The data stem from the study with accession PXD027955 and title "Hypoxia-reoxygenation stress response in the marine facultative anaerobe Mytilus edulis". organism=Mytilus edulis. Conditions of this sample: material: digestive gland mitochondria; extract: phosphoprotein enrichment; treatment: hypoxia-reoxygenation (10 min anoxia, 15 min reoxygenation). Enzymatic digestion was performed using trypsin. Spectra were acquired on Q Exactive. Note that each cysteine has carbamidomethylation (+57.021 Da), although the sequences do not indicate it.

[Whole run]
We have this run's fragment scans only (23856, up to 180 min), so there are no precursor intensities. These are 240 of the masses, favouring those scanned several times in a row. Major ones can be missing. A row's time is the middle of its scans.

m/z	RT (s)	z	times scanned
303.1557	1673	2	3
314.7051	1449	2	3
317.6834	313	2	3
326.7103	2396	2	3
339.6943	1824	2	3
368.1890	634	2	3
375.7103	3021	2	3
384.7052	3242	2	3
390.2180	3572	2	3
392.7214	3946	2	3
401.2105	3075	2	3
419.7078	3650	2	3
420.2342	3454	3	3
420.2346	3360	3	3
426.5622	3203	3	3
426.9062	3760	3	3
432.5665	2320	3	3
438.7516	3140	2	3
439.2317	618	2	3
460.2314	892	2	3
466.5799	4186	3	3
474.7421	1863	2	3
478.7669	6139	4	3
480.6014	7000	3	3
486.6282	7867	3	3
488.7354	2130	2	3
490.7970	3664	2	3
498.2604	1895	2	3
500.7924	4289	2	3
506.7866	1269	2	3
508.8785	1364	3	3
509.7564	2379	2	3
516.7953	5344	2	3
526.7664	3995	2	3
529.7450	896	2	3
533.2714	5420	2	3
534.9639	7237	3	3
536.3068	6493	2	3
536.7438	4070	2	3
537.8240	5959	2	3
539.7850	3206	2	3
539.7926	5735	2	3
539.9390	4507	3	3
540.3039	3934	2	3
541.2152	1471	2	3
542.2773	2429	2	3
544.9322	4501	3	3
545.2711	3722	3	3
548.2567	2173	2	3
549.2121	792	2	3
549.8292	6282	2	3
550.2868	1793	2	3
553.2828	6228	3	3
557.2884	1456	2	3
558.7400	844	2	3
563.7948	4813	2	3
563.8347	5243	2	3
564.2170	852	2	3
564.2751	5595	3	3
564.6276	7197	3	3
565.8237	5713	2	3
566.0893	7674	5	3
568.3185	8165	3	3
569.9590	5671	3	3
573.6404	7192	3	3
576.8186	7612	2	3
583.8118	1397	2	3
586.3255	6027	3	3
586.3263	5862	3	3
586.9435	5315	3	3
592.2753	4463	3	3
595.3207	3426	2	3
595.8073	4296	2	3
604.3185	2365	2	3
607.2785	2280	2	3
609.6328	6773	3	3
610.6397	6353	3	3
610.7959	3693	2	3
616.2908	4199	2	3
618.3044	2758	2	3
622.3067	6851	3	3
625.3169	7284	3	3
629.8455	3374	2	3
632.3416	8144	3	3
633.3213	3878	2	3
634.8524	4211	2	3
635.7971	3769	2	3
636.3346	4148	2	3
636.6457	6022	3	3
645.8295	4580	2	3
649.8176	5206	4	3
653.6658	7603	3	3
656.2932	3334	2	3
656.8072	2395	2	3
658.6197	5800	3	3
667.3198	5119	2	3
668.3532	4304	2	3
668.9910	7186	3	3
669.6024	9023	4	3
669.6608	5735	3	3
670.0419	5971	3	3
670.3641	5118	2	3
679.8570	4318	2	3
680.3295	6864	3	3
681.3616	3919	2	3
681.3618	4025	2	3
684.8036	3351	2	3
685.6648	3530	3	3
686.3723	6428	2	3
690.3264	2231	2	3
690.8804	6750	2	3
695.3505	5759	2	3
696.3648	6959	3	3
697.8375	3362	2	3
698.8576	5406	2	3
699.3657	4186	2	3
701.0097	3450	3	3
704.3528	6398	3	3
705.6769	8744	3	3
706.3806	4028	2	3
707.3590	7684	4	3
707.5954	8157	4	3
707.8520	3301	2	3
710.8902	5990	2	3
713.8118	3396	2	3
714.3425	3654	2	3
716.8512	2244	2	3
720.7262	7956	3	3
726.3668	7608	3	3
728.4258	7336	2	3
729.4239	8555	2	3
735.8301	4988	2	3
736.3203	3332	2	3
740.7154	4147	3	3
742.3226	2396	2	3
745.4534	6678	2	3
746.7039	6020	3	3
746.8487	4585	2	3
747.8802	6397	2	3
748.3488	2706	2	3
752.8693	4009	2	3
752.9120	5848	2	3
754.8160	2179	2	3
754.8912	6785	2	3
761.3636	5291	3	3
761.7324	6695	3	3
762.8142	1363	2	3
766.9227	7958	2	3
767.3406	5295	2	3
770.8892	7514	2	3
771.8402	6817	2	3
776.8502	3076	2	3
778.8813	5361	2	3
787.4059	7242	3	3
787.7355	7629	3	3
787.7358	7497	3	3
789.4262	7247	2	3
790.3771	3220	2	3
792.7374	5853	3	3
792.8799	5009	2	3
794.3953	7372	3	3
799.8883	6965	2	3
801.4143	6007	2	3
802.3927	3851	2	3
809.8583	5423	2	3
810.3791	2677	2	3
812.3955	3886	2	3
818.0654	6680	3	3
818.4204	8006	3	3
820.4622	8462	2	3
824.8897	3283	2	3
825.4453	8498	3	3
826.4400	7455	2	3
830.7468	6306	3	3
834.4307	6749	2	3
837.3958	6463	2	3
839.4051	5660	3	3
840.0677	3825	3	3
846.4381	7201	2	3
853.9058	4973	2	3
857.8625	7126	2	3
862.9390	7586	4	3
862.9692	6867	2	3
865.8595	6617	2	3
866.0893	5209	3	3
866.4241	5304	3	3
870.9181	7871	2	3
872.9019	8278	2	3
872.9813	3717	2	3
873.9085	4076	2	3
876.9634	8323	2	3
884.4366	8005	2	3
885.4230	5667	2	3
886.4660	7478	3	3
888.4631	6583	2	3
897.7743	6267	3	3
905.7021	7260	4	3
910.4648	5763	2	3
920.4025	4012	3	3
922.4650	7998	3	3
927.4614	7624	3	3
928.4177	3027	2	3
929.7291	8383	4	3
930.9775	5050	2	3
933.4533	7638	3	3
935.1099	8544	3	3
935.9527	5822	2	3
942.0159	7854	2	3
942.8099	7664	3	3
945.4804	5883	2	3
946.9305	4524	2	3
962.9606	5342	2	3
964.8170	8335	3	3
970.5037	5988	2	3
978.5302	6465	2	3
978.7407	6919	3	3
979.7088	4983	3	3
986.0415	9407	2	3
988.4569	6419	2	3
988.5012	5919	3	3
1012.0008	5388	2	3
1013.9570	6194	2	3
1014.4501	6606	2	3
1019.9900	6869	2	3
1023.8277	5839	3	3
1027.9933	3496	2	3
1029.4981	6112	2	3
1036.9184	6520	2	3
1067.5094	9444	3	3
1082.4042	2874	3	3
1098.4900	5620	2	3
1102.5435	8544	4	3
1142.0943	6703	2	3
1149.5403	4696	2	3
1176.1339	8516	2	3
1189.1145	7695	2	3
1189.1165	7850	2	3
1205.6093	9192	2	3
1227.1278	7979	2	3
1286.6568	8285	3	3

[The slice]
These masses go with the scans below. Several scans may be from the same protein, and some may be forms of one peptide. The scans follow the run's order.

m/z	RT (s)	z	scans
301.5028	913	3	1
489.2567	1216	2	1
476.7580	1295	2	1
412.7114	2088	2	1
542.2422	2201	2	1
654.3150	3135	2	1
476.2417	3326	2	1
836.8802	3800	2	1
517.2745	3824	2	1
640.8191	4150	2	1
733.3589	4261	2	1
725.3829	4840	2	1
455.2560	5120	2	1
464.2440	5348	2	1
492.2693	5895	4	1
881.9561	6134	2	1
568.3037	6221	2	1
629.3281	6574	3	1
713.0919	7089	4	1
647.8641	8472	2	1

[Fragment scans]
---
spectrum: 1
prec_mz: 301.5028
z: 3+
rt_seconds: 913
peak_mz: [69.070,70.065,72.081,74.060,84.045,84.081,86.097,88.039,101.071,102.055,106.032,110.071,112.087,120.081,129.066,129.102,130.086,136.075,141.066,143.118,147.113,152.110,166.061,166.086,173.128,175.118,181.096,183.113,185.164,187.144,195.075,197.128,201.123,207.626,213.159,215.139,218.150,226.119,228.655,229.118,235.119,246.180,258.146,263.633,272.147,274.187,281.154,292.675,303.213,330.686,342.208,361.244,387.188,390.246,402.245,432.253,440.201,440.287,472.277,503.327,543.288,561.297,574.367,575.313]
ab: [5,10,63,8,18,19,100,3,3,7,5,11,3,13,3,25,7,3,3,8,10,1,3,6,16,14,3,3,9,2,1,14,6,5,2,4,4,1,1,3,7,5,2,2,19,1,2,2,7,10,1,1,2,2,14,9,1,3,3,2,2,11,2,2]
Annotation:
72.081 → V immonium
84.045 → E-18 immonium
84.081 → K-17 immonium
86.097 → L/I immonium
102.055 → a1
112.087 → R-17 immonium
152.110 → y2^2
175.118 → y1
185.164 → int. LV-28
201.123 → int. VE-28
207.626 → y3-18^2
213.159 → int. LV
215.139 → a2
229.118 → int. VE
258.146 → int. EK
272.147 → y4-18^2
281.154 → y4^2
303.213 → y2
330.686 → y5^2
387.188 → int. EEK
432.253 → y3
543.288 → y4-18
561.297 → y4
Top candidate: ELVEEKR
Match probability: 45%
Other possibilities: ELVEERK (confidence 20%)
Another sequence also explains some of the peaks.

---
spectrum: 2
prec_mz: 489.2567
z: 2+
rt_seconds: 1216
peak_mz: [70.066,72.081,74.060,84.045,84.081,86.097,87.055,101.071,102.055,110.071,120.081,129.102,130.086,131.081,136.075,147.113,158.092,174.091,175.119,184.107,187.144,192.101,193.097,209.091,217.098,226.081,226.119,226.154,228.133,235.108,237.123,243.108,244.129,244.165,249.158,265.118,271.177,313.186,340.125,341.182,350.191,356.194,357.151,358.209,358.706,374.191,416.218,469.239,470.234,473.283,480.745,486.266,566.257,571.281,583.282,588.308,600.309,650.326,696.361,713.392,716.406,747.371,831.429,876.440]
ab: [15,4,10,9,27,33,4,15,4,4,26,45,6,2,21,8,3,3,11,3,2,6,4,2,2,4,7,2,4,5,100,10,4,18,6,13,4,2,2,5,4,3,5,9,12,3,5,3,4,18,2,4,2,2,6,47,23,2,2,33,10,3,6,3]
Annotation:
70.066 → P immonium
74.060 → a1
84.045 → Q-17 immonium
84.081 → K-17 immonium
86.097 → L/I immonium
87.055 → N immonium
101.071 → Q immonium
129.102 → y1-18
130.086 → y1-17
136.075 → Y immonium
147.113 → y1
226.154 → y2-18
228.133 → int. IN
237.123 → a2
243.108 → int. NQ
244.165 → y2
265.118 → b2
341.182 → y3-17
356.194 → int. INQ
357.151 → int. NQN
358.209 → y3
469.239 → y4-17
470.234 → int. INQN
480.745 → parent-17^2
486.266 → y4
583.282 → y5-17
600.309 → y5
696.361 → y6-17
713.392 → y6
Top candidate: TYINQNPK
Match probability: 99%
Source protein: STAS domain-containing protein (MEDL_20594, A0A8S3RGW0)

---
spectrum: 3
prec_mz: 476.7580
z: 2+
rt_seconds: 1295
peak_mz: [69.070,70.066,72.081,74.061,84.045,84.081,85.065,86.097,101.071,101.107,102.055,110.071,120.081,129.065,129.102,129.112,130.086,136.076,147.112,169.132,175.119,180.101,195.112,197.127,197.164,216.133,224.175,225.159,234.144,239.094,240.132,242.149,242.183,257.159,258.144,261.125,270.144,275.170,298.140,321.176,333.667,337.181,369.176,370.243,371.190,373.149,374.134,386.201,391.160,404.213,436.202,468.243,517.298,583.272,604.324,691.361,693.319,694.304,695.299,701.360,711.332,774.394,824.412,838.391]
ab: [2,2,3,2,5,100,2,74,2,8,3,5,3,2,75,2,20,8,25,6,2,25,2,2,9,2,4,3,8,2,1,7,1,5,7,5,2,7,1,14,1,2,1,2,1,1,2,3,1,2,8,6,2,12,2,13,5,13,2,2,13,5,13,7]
Annotation:
84.045 → Q-17 immonium
84.081 → K-17 immonium
86.097 → L/I immonium
101.071 → Q immonium
101.107 → a1
120.081 → F immonium
129.102 → y1-18
130.086 → y1-17
147.112 → y1
216.133 → y2-18
224.175 → b2-18
225.159 → b2-17
234.144 → y2
242.149 → int. LQ
242.183 → b2
321.176 → y3
370.243 → b3
391.160 → int. QFD
436.202 → y4
468.243 → parent-17^2
583.272 → y5
693.319 → y6-18
694.304 → y6-17
701.360 → b6-18
711.332 → y6
824.412 → y7
Top candidate: KLQFDSSK
Match probability: 99%
Source protein: NAP1L1 (MEDL_5331, A0A8S3Q040)
Another precursor seems to contribute: IM(ox)SSLEQK/2 at m/z 476.24, with b2 261.125, y2 275.170, y3 404.213, y4 517.298, y5 604.324, y6 691.361, y7 838.391

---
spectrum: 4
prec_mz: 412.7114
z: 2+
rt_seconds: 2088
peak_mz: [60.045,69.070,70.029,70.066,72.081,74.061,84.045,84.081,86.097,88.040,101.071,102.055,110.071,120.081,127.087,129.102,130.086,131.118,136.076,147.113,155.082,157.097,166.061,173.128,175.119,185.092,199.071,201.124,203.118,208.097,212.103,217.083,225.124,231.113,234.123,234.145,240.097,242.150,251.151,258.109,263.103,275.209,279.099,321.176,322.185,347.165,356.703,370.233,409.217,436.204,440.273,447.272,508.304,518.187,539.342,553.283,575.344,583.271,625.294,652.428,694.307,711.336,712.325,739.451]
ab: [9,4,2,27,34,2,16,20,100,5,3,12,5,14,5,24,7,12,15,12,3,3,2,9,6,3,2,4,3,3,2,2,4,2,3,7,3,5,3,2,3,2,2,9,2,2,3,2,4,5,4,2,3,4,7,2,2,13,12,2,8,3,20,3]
Against scan 3, the neutral mass is about 128.09 Da lighter. Shared peaks include scan 3's y1, y2, y3, y4, y5 and y6. Shifted by that mass: that scan's b3 to 242.150 (b2 here).
Annotation:
60.045 → S immonium
84.045 → Q-17 immonium
84.081 → K-17 immonium
86.097 → L/I immonium
88.040 → D immonium
101.071 → Q immonium
120.081 → F immonium
129.102 → y1-18
130.086 → y1-17
147.113 → y1
225.124 → b2-17
234.145 → y2
242.150 → b2
321.176 → y3
347.165 → y6-18^2
436.204 → y4
583.271 → y5
694.307 → y6-17
711.336 → y6
Top candidate: LQFDSSK
Match probability: 99%
Source protein: NAP1L1 (MEDL_5331, A0A8S3Q040)

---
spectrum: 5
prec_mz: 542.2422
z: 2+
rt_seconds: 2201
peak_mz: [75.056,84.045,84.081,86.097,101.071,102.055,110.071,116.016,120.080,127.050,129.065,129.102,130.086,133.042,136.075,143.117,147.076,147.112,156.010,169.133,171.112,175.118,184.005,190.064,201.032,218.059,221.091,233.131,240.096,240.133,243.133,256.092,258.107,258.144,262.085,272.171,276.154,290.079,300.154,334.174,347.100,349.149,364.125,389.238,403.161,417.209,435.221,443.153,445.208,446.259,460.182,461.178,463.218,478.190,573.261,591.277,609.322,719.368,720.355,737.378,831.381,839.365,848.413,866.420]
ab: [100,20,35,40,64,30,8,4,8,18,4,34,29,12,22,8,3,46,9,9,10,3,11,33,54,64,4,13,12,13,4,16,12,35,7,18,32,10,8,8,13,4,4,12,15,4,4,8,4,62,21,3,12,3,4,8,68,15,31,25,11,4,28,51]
Annotation:
84.045 → E-18 immonium
84.081 → K-17 immonium
86.097 → L/I immonium
101.071 → Q immonium
102.055 → E immonium
129.102 → y1-18
130.086 → y1-17
133.042 → C(cam) immonium
136.075 → Y immonium
143.117 → int. GL-28
147.112 → y1
171.112 → int. GL
190.064 → a2
218.059 → b2
221.091 → int. YG
240.096 → int. EQ-18
243.133 → int. LE
258.107 → int. EQ
258.144 → y2-18
262.085 → int. CE-28
276.154 → y2
290.079 → int. CE
300.154 → int. GLE
334.174 → int. YGL
347.100 → b3
349.149 → int. QYG
389.238 → y3
446.259 → y4
463.218 → int. YGLE
478.190 → int. EQYG
609.322 → y5
719.368 → y6-18
720.355 → y6-17
737.378 → y6
848.413 → y7-18
866.420 → y7
Top candidate: GCEQYGLEK
Match probability: 99%
Source protein: Calponin-homology (CH) domain-containing protein (MEDL_63466, A0A8S3VAN8)

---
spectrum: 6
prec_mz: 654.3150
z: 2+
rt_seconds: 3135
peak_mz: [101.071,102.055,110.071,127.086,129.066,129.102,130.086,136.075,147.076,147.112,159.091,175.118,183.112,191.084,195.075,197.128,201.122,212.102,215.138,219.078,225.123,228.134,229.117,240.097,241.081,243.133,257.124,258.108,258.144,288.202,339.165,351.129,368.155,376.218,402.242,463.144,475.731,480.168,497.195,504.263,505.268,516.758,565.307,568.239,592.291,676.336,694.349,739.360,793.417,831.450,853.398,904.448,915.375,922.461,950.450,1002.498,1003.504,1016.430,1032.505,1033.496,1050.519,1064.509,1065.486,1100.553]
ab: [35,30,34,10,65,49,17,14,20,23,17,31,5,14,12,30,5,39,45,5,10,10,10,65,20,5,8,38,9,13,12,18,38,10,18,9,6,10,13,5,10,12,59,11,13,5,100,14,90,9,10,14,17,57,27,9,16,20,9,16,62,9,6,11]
Annotation:
101.071 → Q immonium
102.055 → a1
136.075 → Y immonium
175.118 → y1
201.122 → int. EV-28
228.134 → int. NI
229.117 → int. EV
240.097 → b2-18
241.081 → b2-17
257.124 → int. QQ
258.108 → b2
288.202 → y2
339.165 → y5-17^2
368.155 → b3-18
402.242 → y3
497.195 → b4-18
516.758 → y8-18^2
565.307 → y4
676.336 → y5-18
694.349 → y5
793.417 → y6
904.448 → y7-18
922.461 → y7
1032.505 → y8-18
1033.496 → y8-17
1050.519 → y8
Top candidate: EQQEVEYNIR
Match probability: 99%
Source protein: STAS domain-containing protein (MEDL_20594, A0A8S3RGW0)

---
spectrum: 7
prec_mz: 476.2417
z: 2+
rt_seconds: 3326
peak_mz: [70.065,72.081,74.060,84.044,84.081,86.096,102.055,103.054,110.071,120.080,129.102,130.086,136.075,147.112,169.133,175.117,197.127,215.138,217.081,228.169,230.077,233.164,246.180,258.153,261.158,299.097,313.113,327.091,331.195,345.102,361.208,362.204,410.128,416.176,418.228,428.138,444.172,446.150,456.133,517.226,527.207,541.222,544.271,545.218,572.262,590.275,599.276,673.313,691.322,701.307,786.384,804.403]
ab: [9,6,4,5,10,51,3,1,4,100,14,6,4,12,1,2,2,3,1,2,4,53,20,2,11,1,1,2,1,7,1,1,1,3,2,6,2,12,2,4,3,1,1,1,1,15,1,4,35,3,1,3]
Annotation:
72.081 → V immonium
74.060 → T immonium
84.044 → E-18 immonium
84.081 → K-17 immonium
102.055 → E immonium
120.080 → F immonium
129.102 → y1-18
130.086 → y1-17
147.112 → y1
261.158 → y2
362.204 → y3
572.262 → b5-18
590.275 → b5
673.313 → b6-18
691.322 → b6
786.384 → y7-18
804.403 → y7
Top candidate: FVVDETNK
Match probability: 25%
Source protein: TBC1D15 (MEDL_37574, A0A8S3T1E7), if the peptide is right

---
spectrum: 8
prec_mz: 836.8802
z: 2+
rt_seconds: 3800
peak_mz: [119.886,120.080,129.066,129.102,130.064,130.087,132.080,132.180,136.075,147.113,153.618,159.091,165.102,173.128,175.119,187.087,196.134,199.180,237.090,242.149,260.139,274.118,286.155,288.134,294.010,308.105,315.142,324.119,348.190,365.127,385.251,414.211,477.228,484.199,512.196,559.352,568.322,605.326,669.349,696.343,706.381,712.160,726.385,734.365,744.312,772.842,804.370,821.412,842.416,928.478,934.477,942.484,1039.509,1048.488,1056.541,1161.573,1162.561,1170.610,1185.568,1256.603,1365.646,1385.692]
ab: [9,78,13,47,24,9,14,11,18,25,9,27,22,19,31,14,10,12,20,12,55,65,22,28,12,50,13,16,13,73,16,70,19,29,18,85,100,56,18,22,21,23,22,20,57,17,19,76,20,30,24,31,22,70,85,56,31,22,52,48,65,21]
Annotation:
120.080 → F immonium
129.102 → y1-18
130.087 → y1-17
147.113 → y1
308.105 → b2
348.190 → y4
365.127 → b3
477.228 → y5
484.199 → a4
512.196 → b4
605.326 → y6
734.365 → y7
1048.488 → y10
1161.573 → y11
Top candidate: FCGFLNAEEKEGSGK
Match probability: 90%
Source protein: Pleckstrin homology domain-containing family A member 1 (MEDL_1645, A0A8S3PTU4)

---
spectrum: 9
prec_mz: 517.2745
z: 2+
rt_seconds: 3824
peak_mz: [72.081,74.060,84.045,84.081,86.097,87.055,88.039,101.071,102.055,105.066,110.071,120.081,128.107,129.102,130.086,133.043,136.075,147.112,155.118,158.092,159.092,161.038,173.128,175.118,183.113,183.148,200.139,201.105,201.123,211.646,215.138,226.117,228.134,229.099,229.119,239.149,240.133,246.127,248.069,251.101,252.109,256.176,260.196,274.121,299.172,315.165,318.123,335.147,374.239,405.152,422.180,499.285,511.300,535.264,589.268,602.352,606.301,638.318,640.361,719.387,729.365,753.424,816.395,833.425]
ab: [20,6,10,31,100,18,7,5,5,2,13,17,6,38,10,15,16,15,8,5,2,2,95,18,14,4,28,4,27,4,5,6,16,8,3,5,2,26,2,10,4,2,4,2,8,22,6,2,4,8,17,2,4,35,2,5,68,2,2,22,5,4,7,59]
Annotation:
86.097 → L/I immonium
87.055 → N immonium
133.043 → C(cam) immonium
158.092 → y1-17
173.128 → a2
175.118 → y1
183.113 → b2-18
200.139 → int. IN-28
201.123 → b2
228.134 → int. IN
248.069 → int. SC
299.172 → int. NLA
315.165 → b3
318.123 → y2-17
335.147 → y2
405.152 → y3-17
422.180 → y3
499.285 → b5
535.264 → y4
589.268 → y5-17
606.301 → y5
719.387 → y6
816.395 → y7-17
833.425 → y7
Top candidate: SINLALSCR
Match probability: 99%
Source protein: KMO (MEDL_57438, A0A8S3UJH0)

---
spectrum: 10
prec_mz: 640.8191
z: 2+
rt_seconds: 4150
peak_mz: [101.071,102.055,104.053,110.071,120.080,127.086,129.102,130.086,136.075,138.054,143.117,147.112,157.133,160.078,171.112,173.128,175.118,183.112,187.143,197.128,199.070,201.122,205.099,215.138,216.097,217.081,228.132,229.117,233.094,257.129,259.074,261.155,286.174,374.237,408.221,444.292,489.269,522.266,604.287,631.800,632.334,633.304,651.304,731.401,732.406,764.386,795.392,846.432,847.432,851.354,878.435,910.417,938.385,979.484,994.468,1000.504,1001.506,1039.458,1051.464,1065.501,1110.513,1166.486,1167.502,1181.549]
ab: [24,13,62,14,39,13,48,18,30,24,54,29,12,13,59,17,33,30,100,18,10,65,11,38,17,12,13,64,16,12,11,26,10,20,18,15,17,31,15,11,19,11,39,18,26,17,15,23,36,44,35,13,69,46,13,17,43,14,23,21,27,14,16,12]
Annotation:
102.055 → E immonium
104.053 → M immonium
120.080 → F immonium
129.102 → y1-18
130.086 → y1-17
143.117 → a2
147.112 → y1
171.112 → b2
261.155 → y2
408.221 → y3
522.266 → y4
633.304 → y5-18
651.304 → y5
764.386 → y6
878.435 → y7
979.484 → y8
1110.513 → y9
1181.549 → y10
Top candidate: VAMTNIENFNK
Match probability: 99%
Source protein: Calponin-homology (CH) domain-containing protein (MEDL_63466, A0A8S3VAN8)

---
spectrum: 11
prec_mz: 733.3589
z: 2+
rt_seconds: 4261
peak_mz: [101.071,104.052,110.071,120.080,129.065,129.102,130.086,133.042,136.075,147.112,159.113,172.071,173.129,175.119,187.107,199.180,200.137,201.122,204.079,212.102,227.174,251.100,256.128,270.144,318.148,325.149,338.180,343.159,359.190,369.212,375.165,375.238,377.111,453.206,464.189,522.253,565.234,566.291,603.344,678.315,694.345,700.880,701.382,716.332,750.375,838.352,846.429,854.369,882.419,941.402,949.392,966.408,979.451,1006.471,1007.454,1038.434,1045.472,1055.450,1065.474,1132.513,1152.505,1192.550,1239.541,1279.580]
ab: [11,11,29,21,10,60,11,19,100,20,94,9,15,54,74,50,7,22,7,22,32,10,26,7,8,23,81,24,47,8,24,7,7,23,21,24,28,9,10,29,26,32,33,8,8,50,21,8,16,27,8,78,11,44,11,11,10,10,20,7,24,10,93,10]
Annotation:
101.071 → Q immonium
133.042 → C(cam) immonium
175.119 → y1
199.180 → a2
227.174 → b2
375.165 → int. CLT
464.189 → y3
565.234 → y4
678.315 → y5
838.352 → y6
949.392 → y7-17
966.408 → y7
1065.474 → y8
1152.505 → y9
1239.541 → y10
Top candidate: ILSSVQCLTCER
Match probability: 99%
Source protein: Ubiquitin carboxyl-terminal hydrolase (MEDL_67201, A0A8S3VL76)
Another precursor seems to contribute: KFVEVM(ox)NDYNSCQIDYR/3 at m/z 732.99, with y2 338.180, b3 375.238, y3 453.206, y4 566.291, b5 603.344, y5 694.345, b6 750.375, y7 941.402, b8 979.451, y8 1055.450

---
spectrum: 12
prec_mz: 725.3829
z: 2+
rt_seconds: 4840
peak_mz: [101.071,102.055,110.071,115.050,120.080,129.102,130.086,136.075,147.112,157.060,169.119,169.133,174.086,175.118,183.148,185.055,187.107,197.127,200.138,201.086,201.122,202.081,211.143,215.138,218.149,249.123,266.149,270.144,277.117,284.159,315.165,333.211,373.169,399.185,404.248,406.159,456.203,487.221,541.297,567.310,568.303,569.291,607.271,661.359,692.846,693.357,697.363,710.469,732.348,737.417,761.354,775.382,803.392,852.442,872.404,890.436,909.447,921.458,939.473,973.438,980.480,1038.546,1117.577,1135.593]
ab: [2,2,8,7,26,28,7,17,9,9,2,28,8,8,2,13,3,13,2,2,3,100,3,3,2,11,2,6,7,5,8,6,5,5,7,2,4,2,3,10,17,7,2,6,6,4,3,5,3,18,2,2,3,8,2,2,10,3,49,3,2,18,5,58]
Annotation:
129.102 → y1-18
130.086 → y1-17
136.075 → Y immonium
147.112 → y1
169.133 → int. PV-28
174.086 → a2
183.148 → int. LP-28
185.055 → b2-17
187.107 → int. VS
197.127 → int. PV
202.081 → b2
211.143 → int. LP
266.149 → int. PVS-18
284.159 → int. PVS
315.165 → b3
333.211 → y3
373.169 → int. SDGL
399.185 → int. PVSD
404.248 → y4
567.310 → y5
568.303 → y11^2
569.291 → int. PVSDGL
737.417 → y7
852.442 → y8
921.458 → y9-18
939.473 → y9
1038.546 → y10
1117.577 → y11-18
1135.593 → y11
Top candidate: SNLPVSDGLYASVK
Match probability: 99%
Source protein: SHC1 (MEDL_68939, A0A8S3VSM9)

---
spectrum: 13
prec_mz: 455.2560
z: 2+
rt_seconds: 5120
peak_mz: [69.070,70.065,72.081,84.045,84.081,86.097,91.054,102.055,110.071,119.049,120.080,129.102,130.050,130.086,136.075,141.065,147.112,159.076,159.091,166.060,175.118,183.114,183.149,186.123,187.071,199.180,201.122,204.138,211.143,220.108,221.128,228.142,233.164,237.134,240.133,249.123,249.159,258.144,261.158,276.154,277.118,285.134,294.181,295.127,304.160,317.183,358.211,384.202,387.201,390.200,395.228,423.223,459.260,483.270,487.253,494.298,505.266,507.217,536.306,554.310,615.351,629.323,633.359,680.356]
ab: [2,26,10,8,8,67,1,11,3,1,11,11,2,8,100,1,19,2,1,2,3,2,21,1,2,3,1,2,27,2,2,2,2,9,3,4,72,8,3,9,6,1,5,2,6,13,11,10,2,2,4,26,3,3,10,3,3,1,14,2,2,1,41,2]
Annotation:
70.065 → P immonium
84.045 → E-18 immonium
84.081 → K-17 immonium
86.097 → L/I immonium
102.055 → E immonium
120.080 → F immonium
129.102 → y1-18
130.086 → y1-17
136.075 → Y immonium
147.112 → y1
183.149 → int. IP-28
211.143 → int. IP
233.164 → int. LF-28
249.123 → int. FE-28
249.159 → a2
258.144 → y2-18
261.158 → int. LF
276.154 → y2
277.118 → int. FE
317.183 → y5^2
358.211 → int. PLF
390.200 → int. LFE
423.223 → y3
487.253 → int. PLFE
536.306 → y4
615.351 → y5-18
633.359 → y5
Top candidate: YIPLFEK
Match probability: 90%
Source protein: NAP1L1 (MEDL_5331, A0A8S3Q040)

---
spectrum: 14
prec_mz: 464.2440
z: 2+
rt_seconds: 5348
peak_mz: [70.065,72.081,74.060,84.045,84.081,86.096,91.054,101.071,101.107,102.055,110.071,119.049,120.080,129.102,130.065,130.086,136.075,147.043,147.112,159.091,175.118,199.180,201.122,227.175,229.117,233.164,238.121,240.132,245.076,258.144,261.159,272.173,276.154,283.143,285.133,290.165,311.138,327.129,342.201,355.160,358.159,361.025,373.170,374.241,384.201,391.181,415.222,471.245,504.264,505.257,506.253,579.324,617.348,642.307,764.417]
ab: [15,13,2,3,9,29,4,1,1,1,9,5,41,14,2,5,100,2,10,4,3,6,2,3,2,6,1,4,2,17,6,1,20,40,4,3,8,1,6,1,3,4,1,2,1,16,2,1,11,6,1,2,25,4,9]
Annotation:
84.045 → E-18 immonium
84.081 → K-17 immonium
86.096 → L/I immonium
101.107 → K immonium
102.055 → E immonium
120.080 → F immonium
129.102 → y1-18
130.086 → y1-17
136.075 → Y immonium
147.112 → y1
199.180 → int. LL-28
201.122 → int. LD-28
227.175 → int. LL
229.117 → int. LD
233.164 → int. FL-28
245.076 → int. DE
258.144 → y2-18
261.159 → int. FL
276.154 → y2
283.143 → a2
311.138 → b2
342.201 → int. LLD
358.159 → int. LDE
373.170 → y3-18
374.241 → int. FLL
391.181 → y3
471.245 → int. LLDE
504.264 → y4
617.348 → y5
764.417 → y6
Top candidate: YFLLDEK
Match probability: 99%
Source protein: Pleckstrin homology domain-containing family A member 1 (MEDL_1645, A0A8S3PTU4)

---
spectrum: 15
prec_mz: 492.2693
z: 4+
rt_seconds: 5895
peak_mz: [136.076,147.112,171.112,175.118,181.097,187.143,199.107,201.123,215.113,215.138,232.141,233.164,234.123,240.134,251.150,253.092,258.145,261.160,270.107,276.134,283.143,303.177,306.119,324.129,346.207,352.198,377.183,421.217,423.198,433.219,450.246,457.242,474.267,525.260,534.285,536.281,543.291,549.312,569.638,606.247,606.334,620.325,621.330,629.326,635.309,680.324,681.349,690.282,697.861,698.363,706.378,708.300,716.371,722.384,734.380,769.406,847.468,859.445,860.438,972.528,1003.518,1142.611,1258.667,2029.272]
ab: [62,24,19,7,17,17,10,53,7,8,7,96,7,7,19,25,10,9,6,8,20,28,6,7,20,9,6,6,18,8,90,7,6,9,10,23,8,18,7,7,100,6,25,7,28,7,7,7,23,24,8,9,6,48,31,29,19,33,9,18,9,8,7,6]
Annotation:
147.112 → y1
233.164 → a2
258.145 → y2-17
261.160 → b2
324.129 → int. HDA
346.207 → y3
352.198 → int. TIH
377.183 → int. TFQ
421.217 → y7-18^2
423.198 → int. HDAV
457.242 → y4-17
474.267 → y4
620.325 → y11-18^2
621.330 → y5
629.326 → y11^2
635.309 → int. PTIHDA
697.861 → y12^2
698.363 → y12^2 isotope
722.384 → y6
859.445 → y7
972.528 → y8
1142.611 → y10
Top candidate: LFPTIHDAVLHTFQAQK
Match probability: 99%
Source protein: STAS domain-containing protein (MEDL_20594, A0A8S3RGW0)

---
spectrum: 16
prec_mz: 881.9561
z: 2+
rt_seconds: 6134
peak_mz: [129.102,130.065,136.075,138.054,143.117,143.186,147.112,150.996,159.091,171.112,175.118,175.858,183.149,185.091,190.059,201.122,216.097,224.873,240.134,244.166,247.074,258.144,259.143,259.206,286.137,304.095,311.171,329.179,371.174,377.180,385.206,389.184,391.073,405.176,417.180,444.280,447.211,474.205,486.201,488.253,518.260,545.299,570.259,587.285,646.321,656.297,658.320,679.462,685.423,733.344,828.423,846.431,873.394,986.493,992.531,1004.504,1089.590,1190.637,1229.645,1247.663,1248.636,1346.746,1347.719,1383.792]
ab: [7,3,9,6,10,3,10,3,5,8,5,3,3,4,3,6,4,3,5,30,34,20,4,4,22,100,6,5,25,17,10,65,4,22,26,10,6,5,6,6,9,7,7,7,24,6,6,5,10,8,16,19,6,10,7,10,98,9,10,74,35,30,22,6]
Annotation:
129.102 → y1-18
136.075 → Y immonium
143.117 → int. GI-28
147.112 → y1
171.112 → int. GI
185.091 → int. PS
201.122 → int. SL
216.097 → int. QS
240.134 → int. VGT-18
244.166 → y2
247.074 → b2
258.144 → int. VGT
286.137 → int. DGI
304.095 → b3
311.171 → int. IQS-18
329.179 → int. IQS
385.206 → int. DGIV
389.184 → a4
405.176 → int. PSGY
417.180 → b4
444.280 → y4
518.260 → int. PSGYI
545.299 → y10^2
646.321 → int. PSGYIQ
685.423 → y6
992.531 → y9
1089.590 → y10
1190.637 → y11
1229.645 → y12-18
1247.663 → y12
Top candidate: MDGIVGTPSGYIQSLPK
Match probability: 99%
Source protein: NAP1L1 (MEDL_5331, A0A8S3Q040)

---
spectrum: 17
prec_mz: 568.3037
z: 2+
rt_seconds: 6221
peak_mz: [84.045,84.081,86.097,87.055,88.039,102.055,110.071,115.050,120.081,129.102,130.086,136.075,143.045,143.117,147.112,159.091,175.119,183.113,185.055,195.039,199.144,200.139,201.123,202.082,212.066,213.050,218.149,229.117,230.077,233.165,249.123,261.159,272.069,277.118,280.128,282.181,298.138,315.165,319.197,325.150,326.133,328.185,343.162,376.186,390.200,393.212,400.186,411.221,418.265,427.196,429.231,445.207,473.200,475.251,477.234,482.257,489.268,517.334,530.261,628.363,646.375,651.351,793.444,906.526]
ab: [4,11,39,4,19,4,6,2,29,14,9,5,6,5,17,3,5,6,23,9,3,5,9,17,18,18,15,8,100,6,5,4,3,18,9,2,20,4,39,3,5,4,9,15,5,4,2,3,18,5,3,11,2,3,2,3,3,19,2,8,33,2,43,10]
Annotation:
84.045 → E-18 immonium
84.081 → K-17 immonium
86.097 → L/I immonium
87.055 → N immonium
88.039 → a1
102.055 → E immonium
120.081 → F immonium
129.102 → y1-18
130.086 → y1-17
147.112 → y1
199.144 → int. VV
200.139 → y2-18
201.123 → y2-17
202.082 → a2
212.066 → b2-18
213.050 → b2-17
218.149 → y2
229.117 → int. EV
230.077 → b2
233.165 → int. LF-28
249.123 → int. FE-28
261.159 → int. LF
277.118 → int. FE
315.165 → a3
319.197 → y3
325.150 → b3-18
326.133 → b3-17
328.185 → int. EVV
343.162 → b3
376.186 → int. FEV
390.200 → int. LFE
418.265 → y4
429.231 → int. EVVT
473.200 → b4-17
475.251 → int. FEVV
489.268 → int. LFEV
517.334 → y5
628.363 → y6-18
646.375 → y6
793.444 → y7
906.526 → y8
Top candidate: DNLFEVVTAK
Match probability: 99%
Source protein: Pleckstrin homology domain-containing family A member 1 (MEDL_1645, A0A8S3PTU4)

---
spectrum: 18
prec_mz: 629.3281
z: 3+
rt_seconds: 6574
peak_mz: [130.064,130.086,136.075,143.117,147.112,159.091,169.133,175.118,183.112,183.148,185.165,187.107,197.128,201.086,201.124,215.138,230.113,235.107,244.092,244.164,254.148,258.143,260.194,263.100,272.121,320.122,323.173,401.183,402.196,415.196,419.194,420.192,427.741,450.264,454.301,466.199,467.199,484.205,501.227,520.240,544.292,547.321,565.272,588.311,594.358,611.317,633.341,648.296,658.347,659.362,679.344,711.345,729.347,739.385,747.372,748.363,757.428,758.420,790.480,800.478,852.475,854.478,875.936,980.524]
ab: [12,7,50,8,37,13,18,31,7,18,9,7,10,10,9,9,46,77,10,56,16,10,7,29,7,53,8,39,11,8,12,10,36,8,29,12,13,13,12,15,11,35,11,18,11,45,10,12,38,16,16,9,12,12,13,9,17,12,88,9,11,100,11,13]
Annotation:
130.086 → y1-17
147.112 → y1
169.133 → int. PV-28
183.112 → int. VT-18
197.128 → int. PV
201.124 → int. VT
230.113 → int. TQ
235.107 → a2
244.164 → y2
254.148 → int. PVG
258.143 → int. GVT
263.100 → b2
272.121 → int. VGD
320.122 → b3
401.183 → b4-18
419.194 → b4
427.741 → y8^2
454.301 → y4
520.240 → b5
594.358 → y6-64
611.317 → int. PVGM(ox)PI
648.296 → b6
658.347 → y6
729.347 → b7-18
747.372 → b7
757.428 → y7
790.480 → y8-64
854.478 → y8
Top candidate: DFGVTQVGDIPVGM(ox)PIPK
Match probability: 99%
Source protein: STAS domain-containing protein (MEDL_20594, A0A8S3RGW0)

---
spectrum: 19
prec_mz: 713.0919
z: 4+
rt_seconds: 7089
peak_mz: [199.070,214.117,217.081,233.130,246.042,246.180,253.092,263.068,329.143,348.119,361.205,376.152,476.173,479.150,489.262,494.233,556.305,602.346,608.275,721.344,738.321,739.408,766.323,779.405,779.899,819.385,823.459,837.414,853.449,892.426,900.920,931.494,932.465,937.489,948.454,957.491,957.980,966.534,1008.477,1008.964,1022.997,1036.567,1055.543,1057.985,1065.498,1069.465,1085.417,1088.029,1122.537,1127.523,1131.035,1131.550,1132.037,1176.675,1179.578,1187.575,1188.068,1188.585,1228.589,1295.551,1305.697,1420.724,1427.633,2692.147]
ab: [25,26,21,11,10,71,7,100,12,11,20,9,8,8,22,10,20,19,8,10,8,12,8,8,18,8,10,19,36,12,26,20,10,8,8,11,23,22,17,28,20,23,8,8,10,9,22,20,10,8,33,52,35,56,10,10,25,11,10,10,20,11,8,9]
Annotation:
214.117 → b2
246.180 → y2
329.143 → b3
348.119 → int. SEM
361.205 → y3
376.152 → int. DM(ox)L
476.173 → b4
489.262 → y4
494.233 → int. IQDH
602.346 → y5
739.408 → y6
779.405 → y13^2
853.449 → y7
892.426 → y15-17^2
957.491 → y16^2
966.534 → y8
1022.997 → y17^2
1122.537 → y19-17^2
1131.035 → y19^2
1176.675 → y10
1187.575 → y20^2
1188.068 → y20^2 isotope
1305.697 → y11
1420.724 → y12
Top candidate: NVDM(ox)LSEMIQDHDEPILNHLQDVK
Match probability: 99%
Source protein: NAP1L1 (MEDL_5331, A0A8S3Q040)

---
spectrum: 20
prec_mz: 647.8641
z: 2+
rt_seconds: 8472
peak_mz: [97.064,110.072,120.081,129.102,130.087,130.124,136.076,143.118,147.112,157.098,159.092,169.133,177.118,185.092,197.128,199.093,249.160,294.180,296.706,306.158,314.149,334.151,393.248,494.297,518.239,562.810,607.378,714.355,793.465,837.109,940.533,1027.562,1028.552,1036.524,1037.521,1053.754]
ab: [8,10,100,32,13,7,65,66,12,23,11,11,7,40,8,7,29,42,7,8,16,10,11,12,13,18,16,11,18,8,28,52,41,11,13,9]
Annotation:
120.081 → F immonium
129.102 → y1-18
130.087 → y1-17
143.118 → a2
147.112 → y1
157.098 → int. PS-28
159.092 → W immonium
185.092 → int. PS
294.180 → y2
393.248 → y3
494.297 → y4
518.239 → int. PSFW
562.810 → y9^2
607.378 → y5
793.465 → y6
940.533 → y7
1027.562 → y8
Top candidate: GIPSFWLTVFK
Match probability: 99%
Source protein: NAP1L1 (MEDL_5331, A0A8S3Q040)

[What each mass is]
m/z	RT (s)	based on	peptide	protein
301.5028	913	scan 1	ELVEEKR (only a guess)	-
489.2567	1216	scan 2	TYINQNPK	STAS domain-containing protein (A0A8S3RGW0)
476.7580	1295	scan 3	KLQFDSSK	NAP1L1 (A0A8S3Q040)
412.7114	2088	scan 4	LQFDSSK	NAP1L1 (A0A8S3Q040)
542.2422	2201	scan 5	GCEQYGLEK	Calponin-homology (CH) domain-containing protein (A0A8S3VAN8)
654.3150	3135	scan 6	EQQEVEYNIR	STAS domain-containing protein (A0A8S3RGW0)
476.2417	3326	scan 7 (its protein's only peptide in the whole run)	FVVDETNK (only a guess)	TBC1D15 (A0A8S3T1E7), if the peptide is right (rests on one peptide)
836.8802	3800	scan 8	FCGFLNAEEKEGSGK	Pleckstrin homology domain-containing family A member 1 (A0A8S3PTU4)
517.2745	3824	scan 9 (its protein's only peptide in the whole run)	SINLALSCR	KMO (A0A8S3UJH0) (rests on one peptide)
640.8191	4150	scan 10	VAMTNIENFNK	Calponin-homology (CH) domain-containing protein (A0A8S3VAN8)
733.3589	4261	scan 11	ILSSVQCLTCER	Ubiquitin carboxyl-terminal hydrolase (A0A8S3VL76)
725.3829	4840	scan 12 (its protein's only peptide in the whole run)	SNLPVSDGLYASVK	SHC1 (A0A8S3VSM9) (rests on one peptide)
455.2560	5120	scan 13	YIPLFEK	NAP1L1 (A0A8S3Q040)
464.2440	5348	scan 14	YFLLDEK	Pleckstrin homology domain-containing family A member 1 (A0A8S3PTU4)
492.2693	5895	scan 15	LFPTIHDAVLHTFQAQK	STAS domain-containing protein (A0A8S3RGW0)
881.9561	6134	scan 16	MDGIVGTPSGYIQSLPK	NAP1L1 (A0A8S3Q040)
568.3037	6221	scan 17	DNLFEVVTAK	Pleckstrin homology domain-containing family A member 1 (A0A8S3PTU4)
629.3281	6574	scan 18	DFGVTQVGDIPVGM(ox)PIPK	STAS domain-containing protein (A0A8S3RGW0)
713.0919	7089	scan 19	NVDM(ox)LSEMIQDHDEPILNHLQDVK	NAP1L1 (A0A8S3Q040)
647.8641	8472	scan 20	GIPSFWLTVFK	NAP1L1 (A0A8S3Q040)

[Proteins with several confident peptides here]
- Scans 2, 6, 15 and 18: 4 peptides of STAS domain-containing protein (MEDL_20594, A0A8S3RGW0). These scans cover residues 372-379, 410-427, 680-689 and 781-797 of its 842 residues.
- Scans 3, 4, 13, 16, 19 and 20: 6 peptides of NAP1L1 (MEDL_5331, A0A8S3Q040). These scans cover residues 57-73, 84-91, 111-117 and 183-217 of its 406 residues.
- Scans 5 and 10: 2 peptides of Calponin-homology (CH) domain-containing protein (MEDL_63466, A0A8S3VAN8). These scans cover residues 94-113 of its 164 residues.
- Scans 8, 14 and 17: 3 peptides of Pleckstrin homology domain-containing family A member 1 (MEDL_1645, A0A8S3PTU4). These scans cover residues 10-24, 29-35 and 237-246 of its 335 residues.